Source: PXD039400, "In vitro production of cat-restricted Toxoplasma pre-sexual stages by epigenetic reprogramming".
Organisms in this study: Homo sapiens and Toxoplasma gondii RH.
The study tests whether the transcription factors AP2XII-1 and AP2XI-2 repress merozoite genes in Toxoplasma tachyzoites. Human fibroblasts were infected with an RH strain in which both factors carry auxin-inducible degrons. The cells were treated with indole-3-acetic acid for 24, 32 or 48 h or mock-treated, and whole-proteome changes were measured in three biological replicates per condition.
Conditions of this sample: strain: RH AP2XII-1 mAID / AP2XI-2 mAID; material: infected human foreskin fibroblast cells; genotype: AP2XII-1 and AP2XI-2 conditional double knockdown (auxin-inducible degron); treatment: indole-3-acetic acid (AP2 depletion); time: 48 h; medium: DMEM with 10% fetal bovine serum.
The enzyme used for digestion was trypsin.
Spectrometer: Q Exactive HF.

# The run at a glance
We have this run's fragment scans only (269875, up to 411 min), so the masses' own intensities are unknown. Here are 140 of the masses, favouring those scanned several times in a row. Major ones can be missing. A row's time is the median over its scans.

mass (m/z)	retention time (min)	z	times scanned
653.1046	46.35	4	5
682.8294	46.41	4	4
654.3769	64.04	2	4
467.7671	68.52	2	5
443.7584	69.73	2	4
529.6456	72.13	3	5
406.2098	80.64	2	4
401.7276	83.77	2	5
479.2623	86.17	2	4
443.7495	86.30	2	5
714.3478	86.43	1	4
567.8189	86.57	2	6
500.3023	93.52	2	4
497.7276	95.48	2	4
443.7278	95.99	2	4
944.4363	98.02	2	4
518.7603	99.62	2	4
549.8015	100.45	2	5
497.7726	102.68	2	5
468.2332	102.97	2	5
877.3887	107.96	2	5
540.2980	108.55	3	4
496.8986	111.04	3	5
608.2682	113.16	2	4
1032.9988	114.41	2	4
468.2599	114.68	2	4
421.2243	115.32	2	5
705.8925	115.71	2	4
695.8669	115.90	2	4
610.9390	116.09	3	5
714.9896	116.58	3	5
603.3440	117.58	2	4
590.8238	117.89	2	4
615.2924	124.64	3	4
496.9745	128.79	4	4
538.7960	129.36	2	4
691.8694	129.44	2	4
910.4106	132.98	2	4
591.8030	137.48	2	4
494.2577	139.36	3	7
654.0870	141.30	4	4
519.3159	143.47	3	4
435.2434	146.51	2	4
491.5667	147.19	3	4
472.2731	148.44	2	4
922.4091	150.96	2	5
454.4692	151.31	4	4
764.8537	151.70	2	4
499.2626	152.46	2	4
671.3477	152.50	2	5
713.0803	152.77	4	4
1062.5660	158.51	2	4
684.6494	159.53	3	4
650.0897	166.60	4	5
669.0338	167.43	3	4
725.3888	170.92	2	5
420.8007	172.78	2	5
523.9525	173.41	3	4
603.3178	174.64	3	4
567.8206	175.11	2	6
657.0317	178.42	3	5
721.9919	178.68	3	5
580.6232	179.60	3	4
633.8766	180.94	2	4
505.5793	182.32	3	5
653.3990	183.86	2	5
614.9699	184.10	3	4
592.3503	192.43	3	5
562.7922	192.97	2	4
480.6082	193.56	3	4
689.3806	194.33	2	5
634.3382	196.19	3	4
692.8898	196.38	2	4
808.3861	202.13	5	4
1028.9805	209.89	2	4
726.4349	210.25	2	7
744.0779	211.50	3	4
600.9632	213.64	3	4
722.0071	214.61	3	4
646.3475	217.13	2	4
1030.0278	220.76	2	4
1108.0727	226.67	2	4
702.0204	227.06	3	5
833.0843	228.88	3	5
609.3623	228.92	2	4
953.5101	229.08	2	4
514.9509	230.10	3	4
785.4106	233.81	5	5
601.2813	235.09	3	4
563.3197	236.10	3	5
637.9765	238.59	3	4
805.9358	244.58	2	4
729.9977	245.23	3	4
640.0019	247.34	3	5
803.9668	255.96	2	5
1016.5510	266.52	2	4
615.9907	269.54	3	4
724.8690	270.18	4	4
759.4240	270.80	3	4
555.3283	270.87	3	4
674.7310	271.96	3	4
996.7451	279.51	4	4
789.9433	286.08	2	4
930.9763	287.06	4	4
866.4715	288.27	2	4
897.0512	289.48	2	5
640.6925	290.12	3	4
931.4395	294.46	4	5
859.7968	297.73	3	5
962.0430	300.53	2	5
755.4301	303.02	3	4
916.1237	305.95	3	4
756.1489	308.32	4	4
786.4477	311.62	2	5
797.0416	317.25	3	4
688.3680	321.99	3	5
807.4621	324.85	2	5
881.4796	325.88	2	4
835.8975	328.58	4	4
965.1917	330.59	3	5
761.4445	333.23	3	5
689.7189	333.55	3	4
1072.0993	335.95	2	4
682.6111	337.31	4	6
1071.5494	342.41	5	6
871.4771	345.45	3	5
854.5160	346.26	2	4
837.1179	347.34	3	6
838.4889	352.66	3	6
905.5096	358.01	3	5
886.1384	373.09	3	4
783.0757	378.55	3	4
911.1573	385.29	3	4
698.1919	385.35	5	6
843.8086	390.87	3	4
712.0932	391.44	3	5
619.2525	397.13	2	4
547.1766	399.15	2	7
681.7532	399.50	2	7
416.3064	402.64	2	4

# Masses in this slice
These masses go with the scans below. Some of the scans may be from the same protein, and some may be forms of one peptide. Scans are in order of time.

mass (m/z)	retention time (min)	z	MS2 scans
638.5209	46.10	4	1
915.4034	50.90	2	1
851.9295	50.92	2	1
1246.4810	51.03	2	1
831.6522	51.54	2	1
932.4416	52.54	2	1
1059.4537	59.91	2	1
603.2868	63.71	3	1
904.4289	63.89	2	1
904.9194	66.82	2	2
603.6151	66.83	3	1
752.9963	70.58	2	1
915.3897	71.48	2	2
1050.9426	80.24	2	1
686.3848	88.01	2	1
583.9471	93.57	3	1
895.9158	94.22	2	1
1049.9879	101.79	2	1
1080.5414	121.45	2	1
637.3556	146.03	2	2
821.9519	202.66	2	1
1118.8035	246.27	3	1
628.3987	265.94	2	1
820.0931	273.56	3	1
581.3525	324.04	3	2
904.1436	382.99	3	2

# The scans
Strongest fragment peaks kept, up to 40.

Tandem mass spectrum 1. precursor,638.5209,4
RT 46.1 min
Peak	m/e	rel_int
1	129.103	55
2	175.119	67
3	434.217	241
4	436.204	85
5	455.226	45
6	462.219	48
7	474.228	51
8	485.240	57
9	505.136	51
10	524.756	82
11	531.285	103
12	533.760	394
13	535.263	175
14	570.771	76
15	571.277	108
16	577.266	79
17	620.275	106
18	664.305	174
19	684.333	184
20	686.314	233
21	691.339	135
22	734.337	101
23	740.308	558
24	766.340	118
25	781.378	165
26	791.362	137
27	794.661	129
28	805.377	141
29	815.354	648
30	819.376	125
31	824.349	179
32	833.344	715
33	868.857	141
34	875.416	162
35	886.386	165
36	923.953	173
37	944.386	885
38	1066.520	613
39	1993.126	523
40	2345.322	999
Fragment assignments:
- y1, 175.119
- y4, 434.217
- y5, 535.263
- b5, 571.277
- b12-H2O++, 620.275
- y6, 664.305
- b6, 686.314
- y13++, 740.308
- b7, 815.354
- y15-H2O++, 824.349
- y15++, 833.344
- y16++, 868.857
- b8, 886.386
- b17++, 944.386
Interpretation: GLERDDEAGEGQRDEDDETGMAR, 0.90
Protein: Component of IIS longevity pathway protein SMK-1 (TGVEG_272550, A0A125YVV9, Toxoplasma gondii)

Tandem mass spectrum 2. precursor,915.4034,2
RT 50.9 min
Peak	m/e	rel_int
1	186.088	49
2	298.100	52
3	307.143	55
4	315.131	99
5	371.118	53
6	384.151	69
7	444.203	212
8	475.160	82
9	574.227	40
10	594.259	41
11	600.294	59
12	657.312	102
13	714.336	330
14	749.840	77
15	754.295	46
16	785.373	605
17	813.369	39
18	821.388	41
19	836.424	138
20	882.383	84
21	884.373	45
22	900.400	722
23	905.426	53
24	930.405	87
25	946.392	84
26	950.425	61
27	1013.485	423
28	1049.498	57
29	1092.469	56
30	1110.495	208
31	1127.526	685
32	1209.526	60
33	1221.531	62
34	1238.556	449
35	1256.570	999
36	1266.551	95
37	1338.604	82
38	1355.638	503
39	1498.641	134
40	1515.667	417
Fragment assignments:
- b2, 186.088
- internal HC(cam), 298.100
- y2, 307.143
- b3, 315.131
- y3, 444.203
- b4, 475.160
- b5, 574.227
- y5, 600.294
- y6, 657.312
- y7, 714.336
- y8, 785.373
- y9-H2O, 882.383
- y9, 900.400
- b8, 930.405
- y10, 1013.485
- y11-NH3, 1110.495
- y11, 1127.526
- y12-H2O, 1238.556
- y12, 1256.570
- y13-NH3, 1338.604
- y13, 1355.638
- y14-NH3, 1498.641
- y14, 1515.667
Interpretation: NAEC(cam)VENLDAGGGVHC(cam)K, 0.99
Protein: Micronemal protein 3 (MIC3, A0A7J6KDB0, Toxoplasma gondii)

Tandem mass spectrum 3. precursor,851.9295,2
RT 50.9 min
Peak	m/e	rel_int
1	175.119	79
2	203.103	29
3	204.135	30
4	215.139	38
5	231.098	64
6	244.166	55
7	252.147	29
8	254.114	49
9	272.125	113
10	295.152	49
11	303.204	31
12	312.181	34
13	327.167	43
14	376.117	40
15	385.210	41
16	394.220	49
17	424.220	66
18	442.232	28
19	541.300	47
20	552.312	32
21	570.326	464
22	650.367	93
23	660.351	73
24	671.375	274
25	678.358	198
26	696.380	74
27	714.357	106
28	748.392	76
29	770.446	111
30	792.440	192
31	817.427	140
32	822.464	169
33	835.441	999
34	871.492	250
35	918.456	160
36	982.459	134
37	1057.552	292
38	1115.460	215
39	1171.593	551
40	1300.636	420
Fragment assignments:
- internal TT, 203.103
- internal TL, 215.139
- internal ET, 231.098
- y2, 244.166
- b3-H2O, 272.125
- internal PTQ, 327.167
- b4-H2O, 385.210
- internal PTQP, 424.220
- y5-H2O, 552.312
- y5, 570.326
- y6, 671.375
- y7, 770.446
- y8, 871.492
- y10, 1057.552
- y11, 1171.593
- y12, 1300.636
Interpretation: STTLENGETVTPTQPK, 0.99
Protein: SAG-related sequence SRS53B (TGVEG_315380, A0A125YFE2, Toxoplasma gondii)

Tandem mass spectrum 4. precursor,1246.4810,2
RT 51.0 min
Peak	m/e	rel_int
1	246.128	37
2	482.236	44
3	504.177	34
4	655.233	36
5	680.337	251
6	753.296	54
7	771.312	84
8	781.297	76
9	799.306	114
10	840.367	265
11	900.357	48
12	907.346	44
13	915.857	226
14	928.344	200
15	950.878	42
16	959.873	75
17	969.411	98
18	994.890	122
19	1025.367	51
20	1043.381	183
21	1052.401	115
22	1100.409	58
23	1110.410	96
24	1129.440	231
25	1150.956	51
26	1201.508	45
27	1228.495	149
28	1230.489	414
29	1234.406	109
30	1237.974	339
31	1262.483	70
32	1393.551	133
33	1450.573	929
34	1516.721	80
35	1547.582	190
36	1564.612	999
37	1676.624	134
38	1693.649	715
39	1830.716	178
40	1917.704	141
Fragment assignments:
- a2, 246.128
- y4, 482.236
- b4, 504.177
- y6, 680.337
- a7, 771.312
- b7-H2O, 781.297
- b7, 799.306
- y7, 840.367
- a8, 900.357
- y15-NH3++, 907.346
- y15++, 915.857
- b8, 928.344
- y16-NH3++, 950.878
- y8, 969.411
- y17++, 994.890
- b9-NH3, 1025.367
- y18++, 1052.401
- y9, 1129.440
- y10, 1230.489
- precursor-NH3++, 1237.974
- b11, 1262.483
- y11, 1393.551
- y12, 1450.573
- y13-NH3, 1547.582
- y13, 1564.612
- y14-NH3, 1676.624
- y14, 1693.649
- y15, 1830.716
Interpretation: C(cam)IDDASHENGYTC(cam)EC(cam)PTGYSR, 0.99
Protein: Micronemal protein 3 (MIC3, A0A7J6KDB0, Toxoplasma gondii)

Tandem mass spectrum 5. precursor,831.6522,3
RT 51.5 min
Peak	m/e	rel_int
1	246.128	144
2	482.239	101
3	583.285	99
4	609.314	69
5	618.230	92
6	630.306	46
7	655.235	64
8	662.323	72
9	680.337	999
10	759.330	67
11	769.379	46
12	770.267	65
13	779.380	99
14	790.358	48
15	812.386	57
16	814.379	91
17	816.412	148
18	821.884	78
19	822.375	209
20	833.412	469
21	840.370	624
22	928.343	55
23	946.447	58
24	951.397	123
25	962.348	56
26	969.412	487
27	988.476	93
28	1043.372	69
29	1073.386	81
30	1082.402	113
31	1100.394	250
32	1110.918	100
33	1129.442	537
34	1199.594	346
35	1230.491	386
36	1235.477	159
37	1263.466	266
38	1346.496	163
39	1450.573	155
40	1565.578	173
Relative to scan 4, this peptide measures about 0.99 Da heavier. The peaks in common include that scan's b8, y4, y6, y7, y8, y9, y10 and y12. Shifted by that mass: that scan's b11 to 1263.466.
Fragment assignments:
- a2, 246.128
- y4, 482.239
- y5, 583.285
- y6-H2O, 662.323
- y6, 680.337
- y7, 840.370
- b8, 928.343
- y8-H2O, 951.397
- y8, 969.412
- b9, 1043.372
- b10, 1100.394
- y9, 1129.442
- y10, 1230.491
- b11, 1263.466
- b12-H2O, 1346.496
- y12, 1450.573
Interpretation: C(cam)IDDASHEN(deam)GYTC(cam)EC(cam)PTGYSR, 0.98
Protein: Micronemal protein 3 (MIC3, A0A7J6KDB0, Toxoplasma gondii)

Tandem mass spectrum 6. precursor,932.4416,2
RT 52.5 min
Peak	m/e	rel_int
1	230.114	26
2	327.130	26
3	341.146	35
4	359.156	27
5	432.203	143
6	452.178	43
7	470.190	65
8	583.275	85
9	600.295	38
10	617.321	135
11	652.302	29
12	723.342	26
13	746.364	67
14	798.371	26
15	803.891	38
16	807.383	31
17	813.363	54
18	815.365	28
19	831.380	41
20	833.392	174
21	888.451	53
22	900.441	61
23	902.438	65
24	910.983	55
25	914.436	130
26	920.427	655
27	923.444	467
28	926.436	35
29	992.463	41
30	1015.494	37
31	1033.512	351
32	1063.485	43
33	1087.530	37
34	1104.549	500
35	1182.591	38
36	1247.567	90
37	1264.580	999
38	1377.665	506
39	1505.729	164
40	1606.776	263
Fragment assignments:
- a2, 230.114
- b3-H2O, 341.146
- b3, 359.156
- y3, 432.203
- b4-NH3, 470.190
- b5-NH3, 583.275
- b5, 600.295
- y5, 617.321
- y6, 746.364
- y14++, 803.891
- b7-H2O, 813.363
- y7, 833.392
- y8, 920.427
- precursor-H2O++, 923.444
- b8-H2O, 926.436
- y9-H2O, 1015.494
- y9, 1033.512
- y10-NH3, 1087.530
- y10, 1104.549
- b11, 1247.567
- y11, 1264.580
- y12, 1377.665
- y13, 1505.729
- y14, 1606.776
Interpretation: QETQLC(cam)AISSEGKPC(cam)R, 0.99
Protein: Micronemal protein 3 (MIC3, A0A7J6KDB0, Toxoplasma gondii)

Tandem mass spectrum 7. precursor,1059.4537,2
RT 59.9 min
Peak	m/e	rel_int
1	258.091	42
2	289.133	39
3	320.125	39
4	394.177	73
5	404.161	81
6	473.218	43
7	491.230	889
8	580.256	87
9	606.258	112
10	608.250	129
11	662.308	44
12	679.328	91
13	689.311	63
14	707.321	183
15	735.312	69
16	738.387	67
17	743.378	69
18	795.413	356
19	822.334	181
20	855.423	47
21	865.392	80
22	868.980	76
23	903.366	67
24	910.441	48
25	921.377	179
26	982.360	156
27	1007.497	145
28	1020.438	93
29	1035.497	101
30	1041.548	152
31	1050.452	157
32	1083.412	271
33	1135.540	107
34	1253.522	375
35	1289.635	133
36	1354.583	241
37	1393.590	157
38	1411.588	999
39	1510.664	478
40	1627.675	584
Fragment assignments:
- internal PC(cam), 258.091
- b2, 289.133
- internal DGF, 320.125
- y3, 394.177
- b3, 404.161
- y4-H2O, 473.218
- y4, 491.230
- a5, 580.256
- y5, 606.258
- b5, 608.250
- a6, 679.328
- b6-H2O, 689.311
- b6, 707.321
- y7, 822.334
- b8, 865.392
- y8, 982.360
- a10, 1007.497
- b10, 1035.497
- precursor-H2O++, 1050.452
- y9, 1083.412
- y11, 1253.522
- y13-H2O, 1393.590
- y13, 1411.588
- y14, 1510.664
- b15, 1627.675
Interpretation: C(cam)KDGFVGTGLTC(cam)SEDPC(cam)SK, 0.99
Protein: Micronemal protein 3 (MIC3, A0A7J6KDB0, Toxoplasma gondii)

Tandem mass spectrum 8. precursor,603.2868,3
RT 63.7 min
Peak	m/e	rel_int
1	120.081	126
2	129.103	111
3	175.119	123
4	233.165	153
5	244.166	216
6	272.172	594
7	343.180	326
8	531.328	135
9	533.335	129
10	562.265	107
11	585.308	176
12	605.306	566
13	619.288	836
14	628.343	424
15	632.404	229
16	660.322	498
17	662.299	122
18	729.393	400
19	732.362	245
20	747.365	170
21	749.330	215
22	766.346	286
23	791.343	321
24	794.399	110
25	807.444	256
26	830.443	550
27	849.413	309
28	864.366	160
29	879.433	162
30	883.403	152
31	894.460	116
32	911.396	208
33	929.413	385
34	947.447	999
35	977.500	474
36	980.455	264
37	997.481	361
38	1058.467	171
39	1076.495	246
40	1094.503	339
Fragment assignments:
- immonium F, 120.081
- y1-H2O, 129.103
- y2, 244.166
- y5, 562.265
- y6, 619.288
- y7, 732.362
- b7-NH3, 749.330
- b7, 766.346
- y8, 879.433
- b8-H2O, 911.396
- b8, 929.413
- b9-H2O, 1058.467
- b9, 1076.495
Interpretation: QLHTDNGYFIGASC(cam)PK, 0.90
Protein: Micronemal protein 3 (MIC3, A0A7J6KDB0, Toxoplasma gondii)

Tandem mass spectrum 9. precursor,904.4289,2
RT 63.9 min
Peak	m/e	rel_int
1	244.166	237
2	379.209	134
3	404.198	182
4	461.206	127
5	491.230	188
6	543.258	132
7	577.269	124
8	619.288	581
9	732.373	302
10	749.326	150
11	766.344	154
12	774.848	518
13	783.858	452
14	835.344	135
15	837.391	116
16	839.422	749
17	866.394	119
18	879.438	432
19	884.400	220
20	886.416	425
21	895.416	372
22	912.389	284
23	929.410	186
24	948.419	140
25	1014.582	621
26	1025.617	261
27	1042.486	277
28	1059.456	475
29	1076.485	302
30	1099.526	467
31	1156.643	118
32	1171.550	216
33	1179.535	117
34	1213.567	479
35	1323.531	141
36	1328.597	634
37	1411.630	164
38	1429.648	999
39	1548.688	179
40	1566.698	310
Same neutral mass as scan 8, at another charge and at about the same time. The peaks in common include that scan's b7, b8, b9, y2, y6, y7 and y8.
Fragment assignments:
- y2, 244.166
- b3, 379.209
- y3, 404.198
- y4, 491.230
- b5-H2O, 577.269
- y6, 619.288
- y7, 732.373
- b7-NH3, 749.326
- b7, 766.344
- y14-H2O++, 774.848
- y14++, 783.858
- y8, 879.438
- precursor-H2O++, 895.416
- b8-NH3, 912.389
- b8, 929.410
- b9-NH3, 1059.456
- b9, 1076.485
- y10, 1099.526
- b10-H2O, 1171.550
- y11, 1213.567
- y12, 1328.597
- y13-H2O, 1411.630
- y13, 1429.648
- y14-H2O, 1548.688
- y14, 1566.698
Interpretation: QLHTDNGYFIGASC(cam)PK, 0.99
Protein: Micronemal protein 3 (MIC3, A0A7J6KDB0, Toxoplasma gondii)

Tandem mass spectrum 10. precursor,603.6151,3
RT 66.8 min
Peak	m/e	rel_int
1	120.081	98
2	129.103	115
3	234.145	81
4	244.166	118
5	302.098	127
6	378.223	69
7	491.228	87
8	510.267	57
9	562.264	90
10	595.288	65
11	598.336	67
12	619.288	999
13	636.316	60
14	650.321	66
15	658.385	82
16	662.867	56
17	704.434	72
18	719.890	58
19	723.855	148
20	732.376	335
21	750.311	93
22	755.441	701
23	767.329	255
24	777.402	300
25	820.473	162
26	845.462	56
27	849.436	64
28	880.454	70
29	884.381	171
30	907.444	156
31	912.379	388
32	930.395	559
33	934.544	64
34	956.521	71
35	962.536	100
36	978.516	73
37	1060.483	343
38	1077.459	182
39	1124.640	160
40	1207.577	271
Relative to scan 9, this peptide measures about 0.98 Da heavier. Shared peaks include that scan's y2, y4, y6 and y7. Shifted by that mass: scan 9's b7 to 767.329, b8 to 930.395, b9 to 1077.459.
Fragment assignments:
- immonium F, 120.081
- y1-H2O, 129.103
- y2, 244.166
- y4, 491.228
- y5, 562.264
- b5, 595.288
- y6, 619.288
- y7, 732.376
- b7-NH3, 750.311
- b7, 767.329
- b8-H2O, 912.379
- b8, 930.395
- b9, 1077.459
Interpretation: QLHTDN(deam)GYFIGASC(cam)PK, 0.95
Protein: Micronemal protein 3 (MIC3, A0A7J6KDB0, Toxoplasma gondii)

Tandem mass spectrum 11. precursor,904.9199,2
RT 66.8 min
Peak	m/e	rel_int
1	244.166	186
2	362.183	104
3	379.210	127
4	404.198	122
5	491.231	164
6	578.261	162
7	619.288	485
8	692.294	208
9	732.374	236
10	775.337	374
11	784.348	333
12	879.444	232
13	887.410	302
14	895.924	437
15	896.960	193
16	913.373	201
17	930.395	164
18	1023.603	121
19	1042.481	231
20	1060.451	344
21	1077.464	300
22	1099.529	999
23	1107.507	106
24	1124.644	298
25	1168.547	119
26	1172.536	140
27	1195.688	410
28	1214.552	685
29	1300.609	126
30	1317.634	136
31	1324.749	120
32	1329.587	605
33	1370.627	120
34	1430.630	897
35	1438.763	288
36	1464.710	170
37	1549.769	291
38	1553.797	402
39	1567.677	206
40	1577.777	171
The same neutral mass as scan 10, at another charge and at about the same time. Recurring here: scan 10's b8, b9, y2, y4, y6 and y7.
Fragment assignments:
- y2, 244.166
- b3-NH3, 362.183
- b3, 379.210
- y3, 404.198
- y4, 491.231
- b5-NH3, 578.261
- y6, 619.288
- b6-H2O, 692.294
- y7, 732.374
- y14-H2O++, 775.337
- y14++, 784.348
- y8, 879.444
- precursor-H2O++, 895.924
- b8-NH3, 913.373
- b8, 930.395
- b9-NH3, 1060.451
- b9, 1077.464
- y10, 1099.529
- b10-H2O, 1172.536
- y11, 1214.552
- b12-H2O, 1300.609
- y12, 1329.587
- y13, 1430.630
- y14, 1567.677
Interpretation: QLHTDN(deam)GYFIGASC(cam)PK, 0.99
Protein: Micronemal protein 3 (MIC3, A0A7J6KDB0, Toxoplasma gondii)

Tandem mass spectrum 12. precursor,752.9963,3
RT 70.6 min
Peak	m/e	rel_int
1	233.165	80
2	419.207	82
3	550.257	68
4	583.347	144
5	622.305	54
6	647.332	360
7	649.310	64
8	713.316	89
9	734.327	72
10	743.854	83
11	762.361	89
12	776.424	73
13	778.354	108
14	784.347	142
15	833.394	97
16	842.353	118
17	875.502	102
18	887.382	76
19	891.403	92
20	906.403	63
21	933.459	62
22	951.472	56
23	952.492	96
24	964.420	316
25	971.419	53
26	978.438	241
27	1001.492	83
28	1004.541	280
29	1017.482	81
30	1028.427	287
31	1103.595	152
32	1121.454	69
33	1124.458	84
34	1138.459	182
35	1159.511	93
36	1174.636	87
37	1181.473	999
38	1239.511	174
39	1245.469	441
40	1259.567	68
Fragment assignments:
- y5, 647.332
- y6, 762.361
- y14++, 784.347
- b9-H2O, 887.382
- y7, 891.403
- y8, 978.438
- y9-NH3, 1121.454
- y9, 1138.459
- y10, 1239.511
Interpretation: C(pyrocam)KDGFVGTGLTC(cam)SEDPC(cam)SKR, 0.35
Protein: Micronemal protein 3 (MIC3, A0A7J6KDB0, Toxoplasma gondii), if the peptide is right

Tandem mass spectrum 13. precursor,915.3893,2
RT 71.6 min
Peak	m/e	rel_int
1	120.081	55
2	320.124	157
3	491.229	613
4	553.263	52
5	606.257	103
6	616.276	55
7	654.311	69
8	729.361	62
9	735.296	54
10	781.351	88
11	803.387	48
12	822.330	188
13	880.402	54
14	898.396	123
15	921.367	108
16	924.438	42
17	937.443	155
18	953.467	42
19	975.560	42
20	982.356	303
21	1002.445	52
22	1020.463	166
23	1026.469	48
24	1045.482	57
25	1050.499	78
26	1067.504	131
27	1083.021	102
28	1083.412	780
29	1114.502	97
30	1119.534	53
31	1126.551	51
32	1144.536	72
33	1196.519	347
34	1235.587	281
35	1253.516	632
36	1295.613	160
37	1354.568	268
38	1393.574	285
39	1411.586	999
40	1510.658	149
Compared with scan 7, the neutral mass is about 288.13 Da lighter. Shared peaks include scan 7's y4, y5, y7, y8, y9, y11, y13 and y14. Shifted by that mass: that scan's b5 to 320.124 (b3 here).
Fragment assignments:
- immonium F, 120.081
- b3, 320.124
- y4, 491.229
- y5, 606.257
- b7-H2O, 616.276
- b8-H2O, 729.361
- y6, 735.296
- y7, 822.330
- y8, 982.356
- y9, 1083.412
- y11, 1253.516
- y12, 1354.568
- y13-H2O, 1393.574
- y13, 1411.586
- y14, 1510.658
Interpretation: DGFVGTGLTC(cam)SEDPC(cam)SK, 0.99
Protein: Micronemal protein 3 (MIC3, A0A7J6KDB0, Toxoplasma gondii)

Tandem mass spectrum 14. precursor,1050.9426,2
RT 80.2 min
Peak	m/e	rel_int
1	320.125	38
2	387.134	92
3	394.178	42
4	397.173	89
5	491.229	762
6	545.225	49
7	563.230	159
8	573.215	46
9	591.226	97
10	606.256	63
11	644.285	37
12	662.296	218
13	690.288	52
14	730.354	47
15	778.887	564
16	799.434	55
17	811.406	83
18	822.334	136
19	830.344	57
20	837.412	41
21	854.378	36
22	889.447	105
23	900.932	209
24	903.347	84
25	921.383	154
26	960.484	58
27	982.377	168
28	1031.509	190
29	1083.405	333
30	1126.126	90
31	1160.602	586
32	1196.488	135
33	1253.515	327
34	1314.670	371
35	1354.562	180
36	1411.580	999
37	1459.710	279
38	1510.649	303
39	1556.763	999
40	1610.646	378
Relative to scan 7, this peptide measures about 17.02 Da lighter. Recurring here: scan 7's y4, y5, y7, y8, y9, y11, y13 and y14. Shifted by that mass: scan 7's b3 to 387.134, b5 to 591.226, b6 to 690.288, b15 to 1610.646.
Fragment assignments:
- internal DGF, 320.125
- b3, 387.134
- y3, 394.178
- y4, 491.229
- a5, 563.230
- b5-H2O, 573.215
- b5, 591.226
- y5, 606.256
- a6, 662.296
- b6, 690.288
- y7, 822.334
- b8-H2O, 830.344
- y8, 982.377
- y9, 1083.405
- y10, 1196.488
- y11, 1253.515
- y12, 1354.562
- y13, 1411.580
- y14, 1510.649
- b15, 1610.646
Interpretation: C(pyrocam)KDGFVGTGLTC(cam)SEDPC(cam)SK, 0.70
Protein: Micronemal protein 3 (MIC3, A0A7J6KDB0, Toxoplasma gondii), if the peptide is right

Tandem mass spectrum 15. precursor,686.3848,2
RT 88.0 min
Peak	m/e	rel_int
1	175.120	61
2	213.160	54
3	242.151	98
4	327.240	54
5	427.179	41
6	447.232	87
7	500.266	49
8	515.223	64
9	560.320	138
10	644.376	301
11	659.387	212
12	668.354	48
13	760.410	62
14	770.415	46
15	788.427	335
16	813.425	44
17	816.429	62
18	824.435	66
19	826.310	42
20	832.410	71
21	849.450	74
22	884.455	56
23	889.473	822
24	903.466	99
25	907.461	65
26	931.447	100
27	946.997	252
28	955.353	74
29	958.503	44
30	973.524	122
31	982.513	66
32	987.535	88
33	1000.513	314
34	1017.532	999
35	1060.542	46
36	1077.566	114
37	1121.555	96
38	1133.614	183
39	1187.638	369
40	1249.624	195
Fragment assignments:
- y1, 175.120
- internal VL, 213.160
- b3, 242.151
- y4, 447.232
- y9-H2O++, 500.266
- y5, 560.320
- y6, 659.387
- y7-H2O, 770.415
- y7, 788.427
- y8, 889.473
- y9-NH3, 1000.513
- y9, 1017.532
- y11, 1187.638
Interpretation: LAGIQTEVLTGNR, 0.99
Protein: RNA helicase (BN1205_049180, A0A0F7UYH7, Toxoplasma gondii)

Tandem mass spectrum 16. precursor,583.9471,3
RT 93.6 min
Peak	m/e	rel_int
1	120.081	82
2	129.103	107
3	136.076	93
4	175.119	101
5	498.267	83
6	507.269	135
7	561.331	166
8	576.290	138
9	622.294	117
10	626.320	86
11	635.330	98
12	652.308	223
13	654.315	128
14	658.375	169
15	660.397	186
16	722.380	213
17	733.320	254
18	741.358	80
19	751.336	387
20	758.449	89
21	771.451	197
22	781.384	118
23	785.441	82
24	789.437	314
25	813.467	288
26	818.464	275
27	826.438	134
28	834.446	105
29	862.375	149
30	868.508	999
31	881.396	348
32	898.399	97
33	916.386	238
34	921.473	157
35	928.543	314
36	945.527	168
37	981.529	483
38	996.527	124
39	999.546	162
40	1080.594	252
Fragment assignments:
- y1-H2O, 129.103
- y5, 561.331
- y6, 660.397
- y7, 789.437
- y9, 945.527
Interpretation: AEESC(cam)VEGVEVTLAEK, 0.90
Protein: Micronemal protein 3 (MIC3, A0A7J6KDB0, Toxoplasma gondii)

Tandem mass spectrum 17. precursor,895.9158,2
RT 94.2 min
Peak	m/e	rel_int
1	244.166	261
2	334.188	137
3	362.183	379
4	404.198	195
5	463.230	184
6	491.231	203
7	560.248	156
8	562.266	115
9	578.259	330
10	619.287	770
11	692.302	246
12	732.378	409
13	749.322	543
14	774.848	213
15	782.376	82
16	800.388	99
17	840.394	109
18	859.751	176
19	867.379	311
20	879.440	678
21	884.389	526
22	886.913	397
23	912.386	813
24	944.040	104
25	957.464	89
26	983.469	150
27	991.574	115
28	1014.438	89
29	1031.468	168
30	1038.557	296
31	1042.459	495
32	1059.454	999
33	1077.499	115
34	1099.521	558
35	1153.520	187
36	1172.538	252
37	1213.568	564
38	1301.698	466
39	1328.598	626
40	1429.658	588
Relative to scan 8, this peptide measures about 17.02 Da lighter. Recurring here: scan 8's y2, y5, y6, y7 and y8. Shifted by that mass: that scan's b7 to 749.322, b8 to 912.386, b9 to 1059.454.
Fragment assignments:
- y2, 244.166
- a3, 334.188
- b3, 362.183
- y3, 404.198
- b4, 463.230
- y4, 491.231
- b5-H2O, 560.248
- y5, 562.266
- b5, 578.259
- y6, 619.287
- b6, 692.302
- y7, 732.378
- b7, 749.322
- y14-H2O++, 774.848
- y15++, 840.394
- y8, 879.440
- a8, 884.389
- precursor-H2O++, 886.913
- b8, 912.386
- b9, 1059.454
- y10, 1099.521
- b10, 1172.538
- y11, 1213.568
- y12, 1328.598
Interpretation: (pyro)-QLHTDNGYFIGASC(cam)PK, 0.99
Protein: Micronemal protein 3 (MIC3, A0A7J6KDB0, Toxoplasma gondii)

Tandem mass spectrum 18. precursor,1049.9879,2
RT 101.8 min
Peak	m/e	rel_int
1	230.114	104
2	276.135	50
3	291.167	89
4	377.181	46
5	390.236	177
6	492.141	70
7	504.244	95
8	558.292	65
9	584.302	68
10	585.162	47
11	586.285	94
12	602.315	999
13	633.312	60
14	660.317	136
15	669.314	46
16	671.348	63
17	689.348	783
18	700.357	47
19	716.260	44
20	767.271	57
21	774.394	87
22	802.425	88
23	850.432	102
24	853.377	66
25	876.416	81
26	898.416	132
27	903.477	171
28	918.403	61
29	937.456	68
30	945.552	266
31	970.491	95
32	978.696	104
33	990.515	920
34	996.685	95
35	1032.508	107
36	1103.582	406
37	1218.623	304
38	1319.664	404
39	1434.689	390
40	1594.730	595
Fragment assignments:
- b3, 230.114
- internal FQ, 276.135
- y3, 291.167
- b4, 377.181
- y4, 390.236
- internal C(cam)DTD, 492.141
- y6-H2O, 584.302
- y6, 602.315
- y7-H2O, 671.348
- y7, 689.348
- y8, 802.425
- y16-NH3++, 853.377
- y9, 903.477
- y10, 990.515
- y11, 1103.582
- y12, 1218.623
- y13, 1319.664
- y14, 1434.689
- b15, 1594.730
Interpretation: SAAFQC(cam)DTDISTLSPDVGSK, 0.99
Protein: SAG-related sequence SRS53B (TGVEG_315380, A0A125YFE2, Toxoplasma gondii)

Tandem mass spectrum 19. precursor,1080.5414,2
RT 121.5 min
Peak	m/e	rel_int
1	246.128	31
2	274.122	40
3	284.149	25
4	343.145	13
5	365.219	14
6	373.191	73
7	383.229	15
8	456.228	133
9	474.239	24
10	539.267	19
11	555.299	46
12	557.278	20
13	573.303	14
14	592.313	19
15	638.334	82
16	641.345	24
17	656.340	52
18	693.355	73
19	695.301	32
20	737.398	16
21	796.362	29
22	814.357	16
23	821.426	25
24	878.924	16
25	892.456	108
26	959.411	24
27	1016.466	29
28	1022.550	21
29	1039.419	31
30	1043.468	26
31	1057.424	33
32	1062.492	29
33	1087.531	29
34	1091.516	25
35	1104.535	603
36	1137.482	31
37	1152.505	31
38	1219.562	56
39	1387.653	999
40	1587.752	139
Fragment assignments:
- a2, 246.128
- b2, 274.122
- b3, 373.191
- b4-H2O, 456.228
- b4, 474.239
- b5-H2O, 555.299
- b5, 573.303
- y5, 592.313
- b6-H2O, 656.340
- y6, 693.355
- y7, 821.426
- y8, 892.456
- y10, 1104.535
- y11, 1219.562
- y13, 1387.653
Interpretation: C(cam)LVTVTVPADPDAQTC(cam)TLAK, 0.99
Protein: SAG-related sequence SRS53B (TGVEG_315380, A0A125YFE2, Toxoplasma gondii)

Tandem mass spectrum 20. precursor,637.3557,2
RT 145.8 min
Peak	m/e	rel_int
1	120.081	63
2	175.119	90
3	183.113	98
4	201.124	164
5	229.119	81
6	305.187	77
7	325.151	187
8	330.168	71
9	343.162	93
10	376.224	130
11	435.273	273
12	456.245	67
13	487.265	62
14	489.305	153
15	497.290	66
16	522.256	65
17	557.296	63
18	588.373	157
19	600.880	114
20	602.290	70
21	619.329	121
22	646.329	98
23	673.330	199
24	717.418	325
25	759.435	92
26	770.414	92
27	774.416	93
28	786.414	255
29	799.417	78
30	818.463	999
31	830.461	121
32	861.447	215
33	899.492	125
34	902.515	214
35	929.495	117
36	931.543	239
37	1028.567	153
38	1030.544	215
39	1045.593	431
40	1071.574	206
Fragment assignments:
- a2, 201.124
- b2, 229.119
- y3, 305.187
- b3-H2O, 325.151
- internal TEV, 330.168
- b3, 343.162
- y4, 376.224
- b4, 456.245
- y5, 489.305
- b5, 557.296
- y6, 588.373
- y7, 717.418
- y8, 818.463
- y9, 931.543
- y10-NH3, 1028.567
- y10, 1045.593
Interpretation: EVNLTEVIASAK, 0.99
Protein: SAG-related sequence SRS53B (TGVEG_315380, A0A125YFE2, Toxoplasma gondii)

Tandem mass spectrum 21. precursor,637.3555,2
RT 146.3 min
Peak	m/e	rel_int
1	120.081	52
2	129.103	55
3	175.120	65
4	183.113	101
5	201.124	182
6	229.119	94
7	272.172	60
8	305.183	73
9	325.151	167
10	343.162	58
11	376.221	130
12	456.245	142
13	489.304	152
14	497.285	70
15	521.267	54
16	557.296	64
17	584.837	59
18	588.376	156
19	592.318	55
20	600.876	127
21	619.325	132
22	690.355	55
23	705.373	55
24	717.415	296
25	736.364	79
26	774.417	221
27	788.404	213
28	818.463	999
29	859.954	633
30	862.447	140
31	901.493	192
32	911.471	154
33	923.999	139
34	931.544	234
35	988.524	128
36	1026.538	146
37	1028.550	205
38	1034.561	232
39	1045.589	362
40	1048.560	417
Same precursor as scan 20. Recurring here: that scan's y3, y4, y5, y6, y7, y8, y9 and y10.
Fragment assignments:
- y1-H2O, 129.103
- a2, 201.124
- b2, 229.119
- y3, 305.183
- b3-H2O, 325.151
- b3, 343.162
- y4, 376.221
- b4, 456.245
- y5, 489.304
- b5, 557.296
- y6, 588.376
- y7, 717.415
- y8, 818.463
- y9, 931.544
- y10, 1045.589
Interpretation: EVNLTEVIASAK, 0.99
Protein: SAG-related sequence SRS53B (TGVEG_315380, A0A125YFE2, Toxoplasma gondii)

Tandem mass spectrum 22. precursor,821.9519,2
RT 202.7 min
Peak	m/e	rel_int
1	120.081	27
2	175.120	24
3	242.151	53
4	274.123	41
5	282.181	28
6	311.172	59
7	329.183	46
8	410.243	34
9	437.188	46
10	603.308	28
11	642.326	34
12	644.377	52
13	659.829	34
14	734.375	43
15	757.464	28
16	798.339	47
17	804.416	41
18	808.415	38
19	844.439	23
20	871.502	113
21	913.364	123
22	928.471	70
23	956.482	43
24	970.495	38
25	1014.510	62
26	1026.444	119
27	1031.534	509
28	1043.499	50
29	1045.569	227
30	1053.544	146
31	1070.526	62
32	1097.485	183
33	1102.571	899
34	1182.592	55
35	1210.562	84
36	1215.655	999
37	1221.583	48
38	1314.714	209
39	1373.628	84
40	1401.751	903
Fragment assignments:
- y1, 175.120
- b2, 242.151
- b3-H2O, 311.172
- b3, 329.183
- b4-H2O, 410.243
- y5, 644.377
- y6, 757.464
- y7, 871.502
- y8-NH3, 1014.510
- y8, 1031.534
- y9, 1102.571
- y10, 1215.655
- y11, 1314.714
- y12, 1401.751
Interpretation: LQSVLAC(cam)NIQEVLR, 0.99
Protein: Component of IIS longevity pathway protein SMK-1 (TGVEG_272550, A0A125YVV9, Toxoplasma gondii)

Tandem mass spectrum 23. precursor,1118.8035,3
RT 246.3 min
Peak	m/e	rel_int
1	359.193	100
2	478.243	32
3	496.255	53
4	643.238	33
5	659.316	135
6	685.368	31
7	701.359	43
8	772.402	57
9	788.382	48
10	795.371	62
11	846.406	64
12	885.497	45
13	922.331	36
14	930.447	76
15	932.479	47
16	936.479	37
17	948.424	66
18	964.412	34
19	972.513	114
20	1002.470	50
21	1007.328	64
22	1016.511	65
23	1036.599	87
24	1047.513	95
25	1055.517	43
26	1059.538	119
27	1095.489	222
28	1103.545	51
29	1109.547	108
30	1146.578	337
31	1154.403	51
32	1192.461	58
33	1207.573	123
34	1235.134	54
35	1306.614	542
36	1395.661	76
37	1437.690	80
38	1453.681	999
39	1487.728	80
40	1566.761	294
Fragment assignments:
- y3, 359.193
- y4-H2O, 478.243
- y4, 496.255
- b7-H2O, 643.238
- y5, 659.316
- y6, 772.402
- y7, 885.497
- y8, 972.513
- b10, 1007.328
- y9, 1059.538
- y10, 1146.578
- b11, 1154.403
- y11, 1306.614
- y12, 1453.681
- y13, 1566.761
Interpretation: TMC(cam)GPGGC(cam)GEFC(cam)SSNWIFC(cam)SSSLIYHPDK, 0.90
Protein: Micronemal protein 3 (MIC3, A0A7J6KDB0, Toxoplasma gondii)

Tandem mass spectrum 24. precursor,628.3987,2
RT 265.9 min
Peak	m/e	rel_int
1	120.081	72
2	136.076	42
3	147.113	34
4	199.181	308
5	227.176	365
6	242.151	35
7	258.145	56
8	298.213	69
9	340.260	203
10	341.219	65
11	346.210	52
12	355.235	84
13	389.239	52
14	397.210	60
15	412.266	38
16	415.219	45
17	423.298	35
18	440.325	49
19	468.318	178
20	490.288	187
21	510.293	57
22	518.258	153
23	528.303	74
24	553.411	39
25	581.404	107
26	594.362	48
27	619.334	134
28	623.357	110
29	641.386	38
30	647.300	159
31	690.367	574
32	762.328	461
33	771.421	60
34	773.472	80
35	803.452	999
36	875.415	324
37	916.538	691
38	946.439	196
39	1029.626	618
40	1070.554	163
Fragment assignments:
- y1, 147.113
- a2, 199.181
- b2, 227.176
- y2-H2O, 258.145
- b3, 340.260
- y3, 389.239
- internal LAET, 415.219
- y4, 490.288
- y5, 619.334
- y6, 690.367
- y7, 803.452
- y8, 916.538
- y9, 1029.626
Interpretation: LLLLLAETLEK, 0.99
Protein: Component of IIS longevity pathway protein SMK-1 (TGVEG_272550, A0A125YVV9, Toxoplasma gondii)
Probable second peptide in the scan: ILAIGLINEALDEGDAQK [z=3] - b3 298.213, y3 346.210, b5 468.318, y5 518.258, b6 581.404, y6 647.300, y7 762.328, y8 875.415

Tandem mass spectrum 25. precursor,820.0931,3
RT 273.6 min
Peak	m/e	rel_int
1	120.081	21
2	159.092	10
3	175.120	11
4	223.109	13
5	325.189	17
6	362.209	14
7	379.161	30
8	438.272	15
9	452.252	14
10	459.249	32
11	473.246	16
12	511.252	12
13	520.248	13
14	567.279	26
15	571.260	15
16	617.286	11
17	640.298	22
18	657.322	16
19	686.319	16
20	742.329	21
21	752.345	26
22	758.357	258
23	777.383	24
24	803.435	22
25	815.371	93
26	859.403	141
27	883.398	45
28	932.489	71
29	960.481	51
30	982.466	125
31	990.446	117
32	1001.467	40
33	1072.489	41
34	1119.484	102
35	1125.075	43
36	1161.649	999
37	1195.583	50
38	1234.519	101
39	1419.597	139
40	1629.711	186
Fragment assignments:
- immonium F, 120.081
- y1, 175.120
- internal PLN, 325.189
- internal TLF, 362.209
- b4-H2O, 438.272
- y3, 459.249
- internal PLNAD, 511.252
- internal PLNADE, 640.298
- y6, 758.357
- y14++, 815.371
- y7, 859.403
- y8, 990.446
- y9, 1119.484
- y10, 1234.519
- y12, 1419.597
- y14, 1629.711
Interpretation: LLQTLFLPLNADEMTPSDFHR, 0.90
Protein: Component of IIS longevity pathway protein SMK-1 (TGVEG_272550, A0A125YVV9, Toxoplasma gondii)

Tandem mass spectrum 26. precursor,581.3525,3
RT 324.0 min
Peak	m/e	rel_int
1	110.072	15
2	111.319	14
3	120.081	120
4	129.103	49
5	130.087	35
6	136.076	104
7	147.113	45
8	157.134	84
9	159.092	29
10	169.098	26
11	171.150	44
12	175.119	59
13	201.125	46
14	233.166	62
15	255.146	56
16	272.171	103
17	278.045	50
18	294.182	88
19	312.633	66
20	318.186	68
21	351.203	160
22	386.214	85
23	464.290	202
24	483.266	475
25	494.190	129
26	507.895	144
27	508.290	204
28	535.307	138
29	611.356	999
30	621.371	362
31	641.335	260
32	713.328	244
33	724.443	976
Fragment assignments:
- immonium H, 110.072
- immonium F, 120.081
- y1-H2O, 129.103
- y1-NH3, 130.087
- y1, 147.113
- y2, 294.182
- y3, 351.203
- y4, 464.290
- b5, 508.290
- y5, 611.356
- b6, 621.371
- y6, 724.443
Interpretation: VLHSAILGNLLFLGFK, 0.99
Protein: RNA helicase (BN1205_049180, A0A0F7UYH7, Toxoplasma gondii)

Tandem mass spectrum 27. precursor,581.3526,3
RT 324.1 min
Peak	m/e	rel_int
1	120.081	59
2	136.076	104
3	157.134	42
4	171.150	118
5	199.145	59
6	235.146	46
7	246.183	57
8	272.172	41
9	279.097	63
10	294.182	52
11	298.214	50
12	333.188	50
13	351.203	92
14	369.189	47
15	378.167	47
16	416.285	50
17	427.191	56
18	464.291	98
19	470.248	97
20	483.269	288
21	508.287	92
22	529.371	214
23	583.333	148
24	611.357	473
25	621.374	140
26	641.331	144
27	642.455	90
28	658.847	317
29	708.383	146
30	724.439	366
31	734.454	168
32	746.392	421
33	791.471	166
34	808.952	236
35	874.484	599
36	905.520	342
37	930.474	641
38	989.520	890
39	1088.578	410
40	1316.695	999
The same precursor as scan 26 and at about the same time. Recurring here: scan 26's b5, b6, y2, y3, y4, y5 and y6.
Fragment assignments:
- immonium F, 120.081
- y2, 294.182
- internal AIL, 298.214
- y3, 351.203
- y4, 464.291
- b5, 508.287
- y5, 611.357
- b6, 621.374
- y6, 724.439
- b7, 734.454
- b8, 791.471
- b9, 905.520
Interpretation: VLHSAILGNLLFLGFK, 0.99
Protein: RNA helicase (BN1205_049180, A0A0F7UYH7, Toxoplasma gondii)

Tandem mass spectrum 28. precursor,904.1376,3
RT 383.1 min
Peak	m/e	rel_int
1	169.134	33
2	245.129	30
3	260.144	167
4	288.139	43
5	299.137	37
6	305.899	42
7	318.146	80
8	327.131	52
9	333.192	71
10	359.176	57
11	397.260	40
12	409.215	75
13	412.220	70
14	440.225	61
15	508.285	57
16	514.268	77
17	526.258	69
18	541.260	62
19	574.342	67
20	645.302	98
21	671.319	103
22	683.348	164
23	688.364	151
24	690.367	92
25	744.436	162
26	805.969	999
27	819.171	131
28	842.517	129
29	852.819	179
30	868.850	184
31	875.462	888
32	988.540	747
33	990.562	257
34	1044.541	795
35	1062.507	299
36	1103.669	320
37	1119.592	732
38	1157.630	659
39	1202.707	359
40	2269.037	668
Fragment assignments: -
Interpretation: none found

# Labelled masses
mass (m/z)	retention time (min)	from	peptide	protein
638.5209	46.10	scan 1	GLERDDEAGEGQRDEDDETGMAR	Component of IIS longevity pathway protein SMK-1 (A0A125YVV9)
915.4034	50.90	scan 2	NAEC(cam)VENLDAGGGVHC(cam)K	MIC3
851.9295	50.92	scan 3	STTLENGETVTPTQPK	SAG-related sequence SRS53B (A0A125YFE2)
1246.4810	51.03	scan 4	C(cam)IDDASHENGYTC(cam)EC(cam)PTGYSR	MIC3
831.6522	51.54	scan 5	C(cam)IDDASHEN(deam)GYTC(cam)EC(cam)PTGYSR	MIC3
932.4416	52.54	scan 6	QETQLC(cam)AISSEGKPC(cam)R	MIC3
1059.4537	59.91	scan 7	C(cam)KDGFVGTGLTC(cam)SEDPC(cam)SK	MIC3
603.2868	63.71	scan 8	QLHTDNGYFIGASC(cam)PK	MIC3
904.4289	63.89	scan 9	QLHTDNGYFIGASC(cam)PK	MIC3
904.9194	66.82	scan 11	QLHTDN(deam)GYFIGASC(cam)PK	MIC3
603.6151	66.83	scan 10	QLHTDN(deam)GYFIGASC(cam)PK	MIC3
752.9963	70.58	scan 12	C(pyrocam)KDGFVGTGLTC(cam)SEDPC(cam)SKR (only a guess)	MIC3, if the peptide is right
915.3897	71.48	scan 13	DGFVGTGLTC(cam)SEDPC(cam)SK	MIC3
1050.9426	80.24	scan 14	C(pyrocam)KDGFVGTGLTC(cam)SEDPC(cam)SK (uncertain)	MIC3, if the peptide is right
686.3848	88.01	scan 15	LAGIQTEVLTGNR	RNA helicase (A0A0F7UYH7)
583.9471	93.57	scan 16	AEESC(cam)VEGVEVTLAEK	MIC3
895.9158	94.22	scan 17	(pyro)-QLHTDNGYFIGASC(cam)PK	MIC3
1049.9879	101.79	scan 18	SAAFQC(cam)DTDISTLSPDVGSK	SAG-related sequence SRS53B (A0A125YFE2)
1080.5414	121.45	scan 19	C(cam)LVTVTVPADPDAQTC(cam)TLAK	SAG-related sequence SRS53B (A0A125YFE2)
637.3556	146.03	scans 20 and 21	EVNLTEVIASAK	SAG-related sequence SRS53B (A0A125YFE2)
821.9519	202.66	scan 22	LQSVLAC(cam)NIQEVLR	Component of IIS longevity pathway protein SMK-1 (A0A125YVV9)
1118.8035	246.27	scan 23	TMC(cam)GPGGC(cam)GEFC(cam)SSNWIFC(cam)SSSLIYHPDK	MIC3
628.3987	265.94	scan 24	LLLLLAETLEK	Component of IIS longevity pathway protein SMK-1 (A0A125YVV9)
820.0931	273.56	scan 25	LLQTLFLPLNADEMTPSDFHR	Component of IIS longevity pathway protein SMK-1 (A0A125YVV9)
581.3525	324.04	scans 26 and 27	VLHSAILGNLLFLGFK	RNA helicase (A0A0F7UYH7)
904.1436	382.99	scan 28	not assigned	-

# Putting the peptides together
- Scans 1, 22, 24 and 25: 4 peptides of Component of IIS longevity pathway protein SMK-1 (TGVEG_272550, A0A125YVV9, Toxoplasma gondii). These scans cover residues 609-631, 936-949, 1137-1147 and 1191-1211 of its 1896 residues.
- Scans 2, 4, 5, 6, 7, 8, 9, 10, 11, 13, 16, 17 and 23: 8 peptides of Micronemal protein 3 (MIC3, A0A7J6KDB0, Toxoplasma gondii). These scans cover residues 71-86, 89-104, 111-139, 157-192, 249-269 and 275-290 of its 383 residues. Scans 12 and 14 may belong here too.
- Scans 3, 18, 19, 20 and 21: 4 peptides of SAG-related sequence SRS53B (TGVEG_315380, A0A125YFE2, Toxoplasma gondii). These scans cover residues 220-235, 238-257, 270-289 and 299-310 of its 395 residues.
- Scans 15, 26 and 27: 2 peptides of RNA helicase (BN1205_049180, A0A0F7UYH7, Toxoplasma gondii). These scans cover residues 654-669 and 953-965 of its 1068 residues.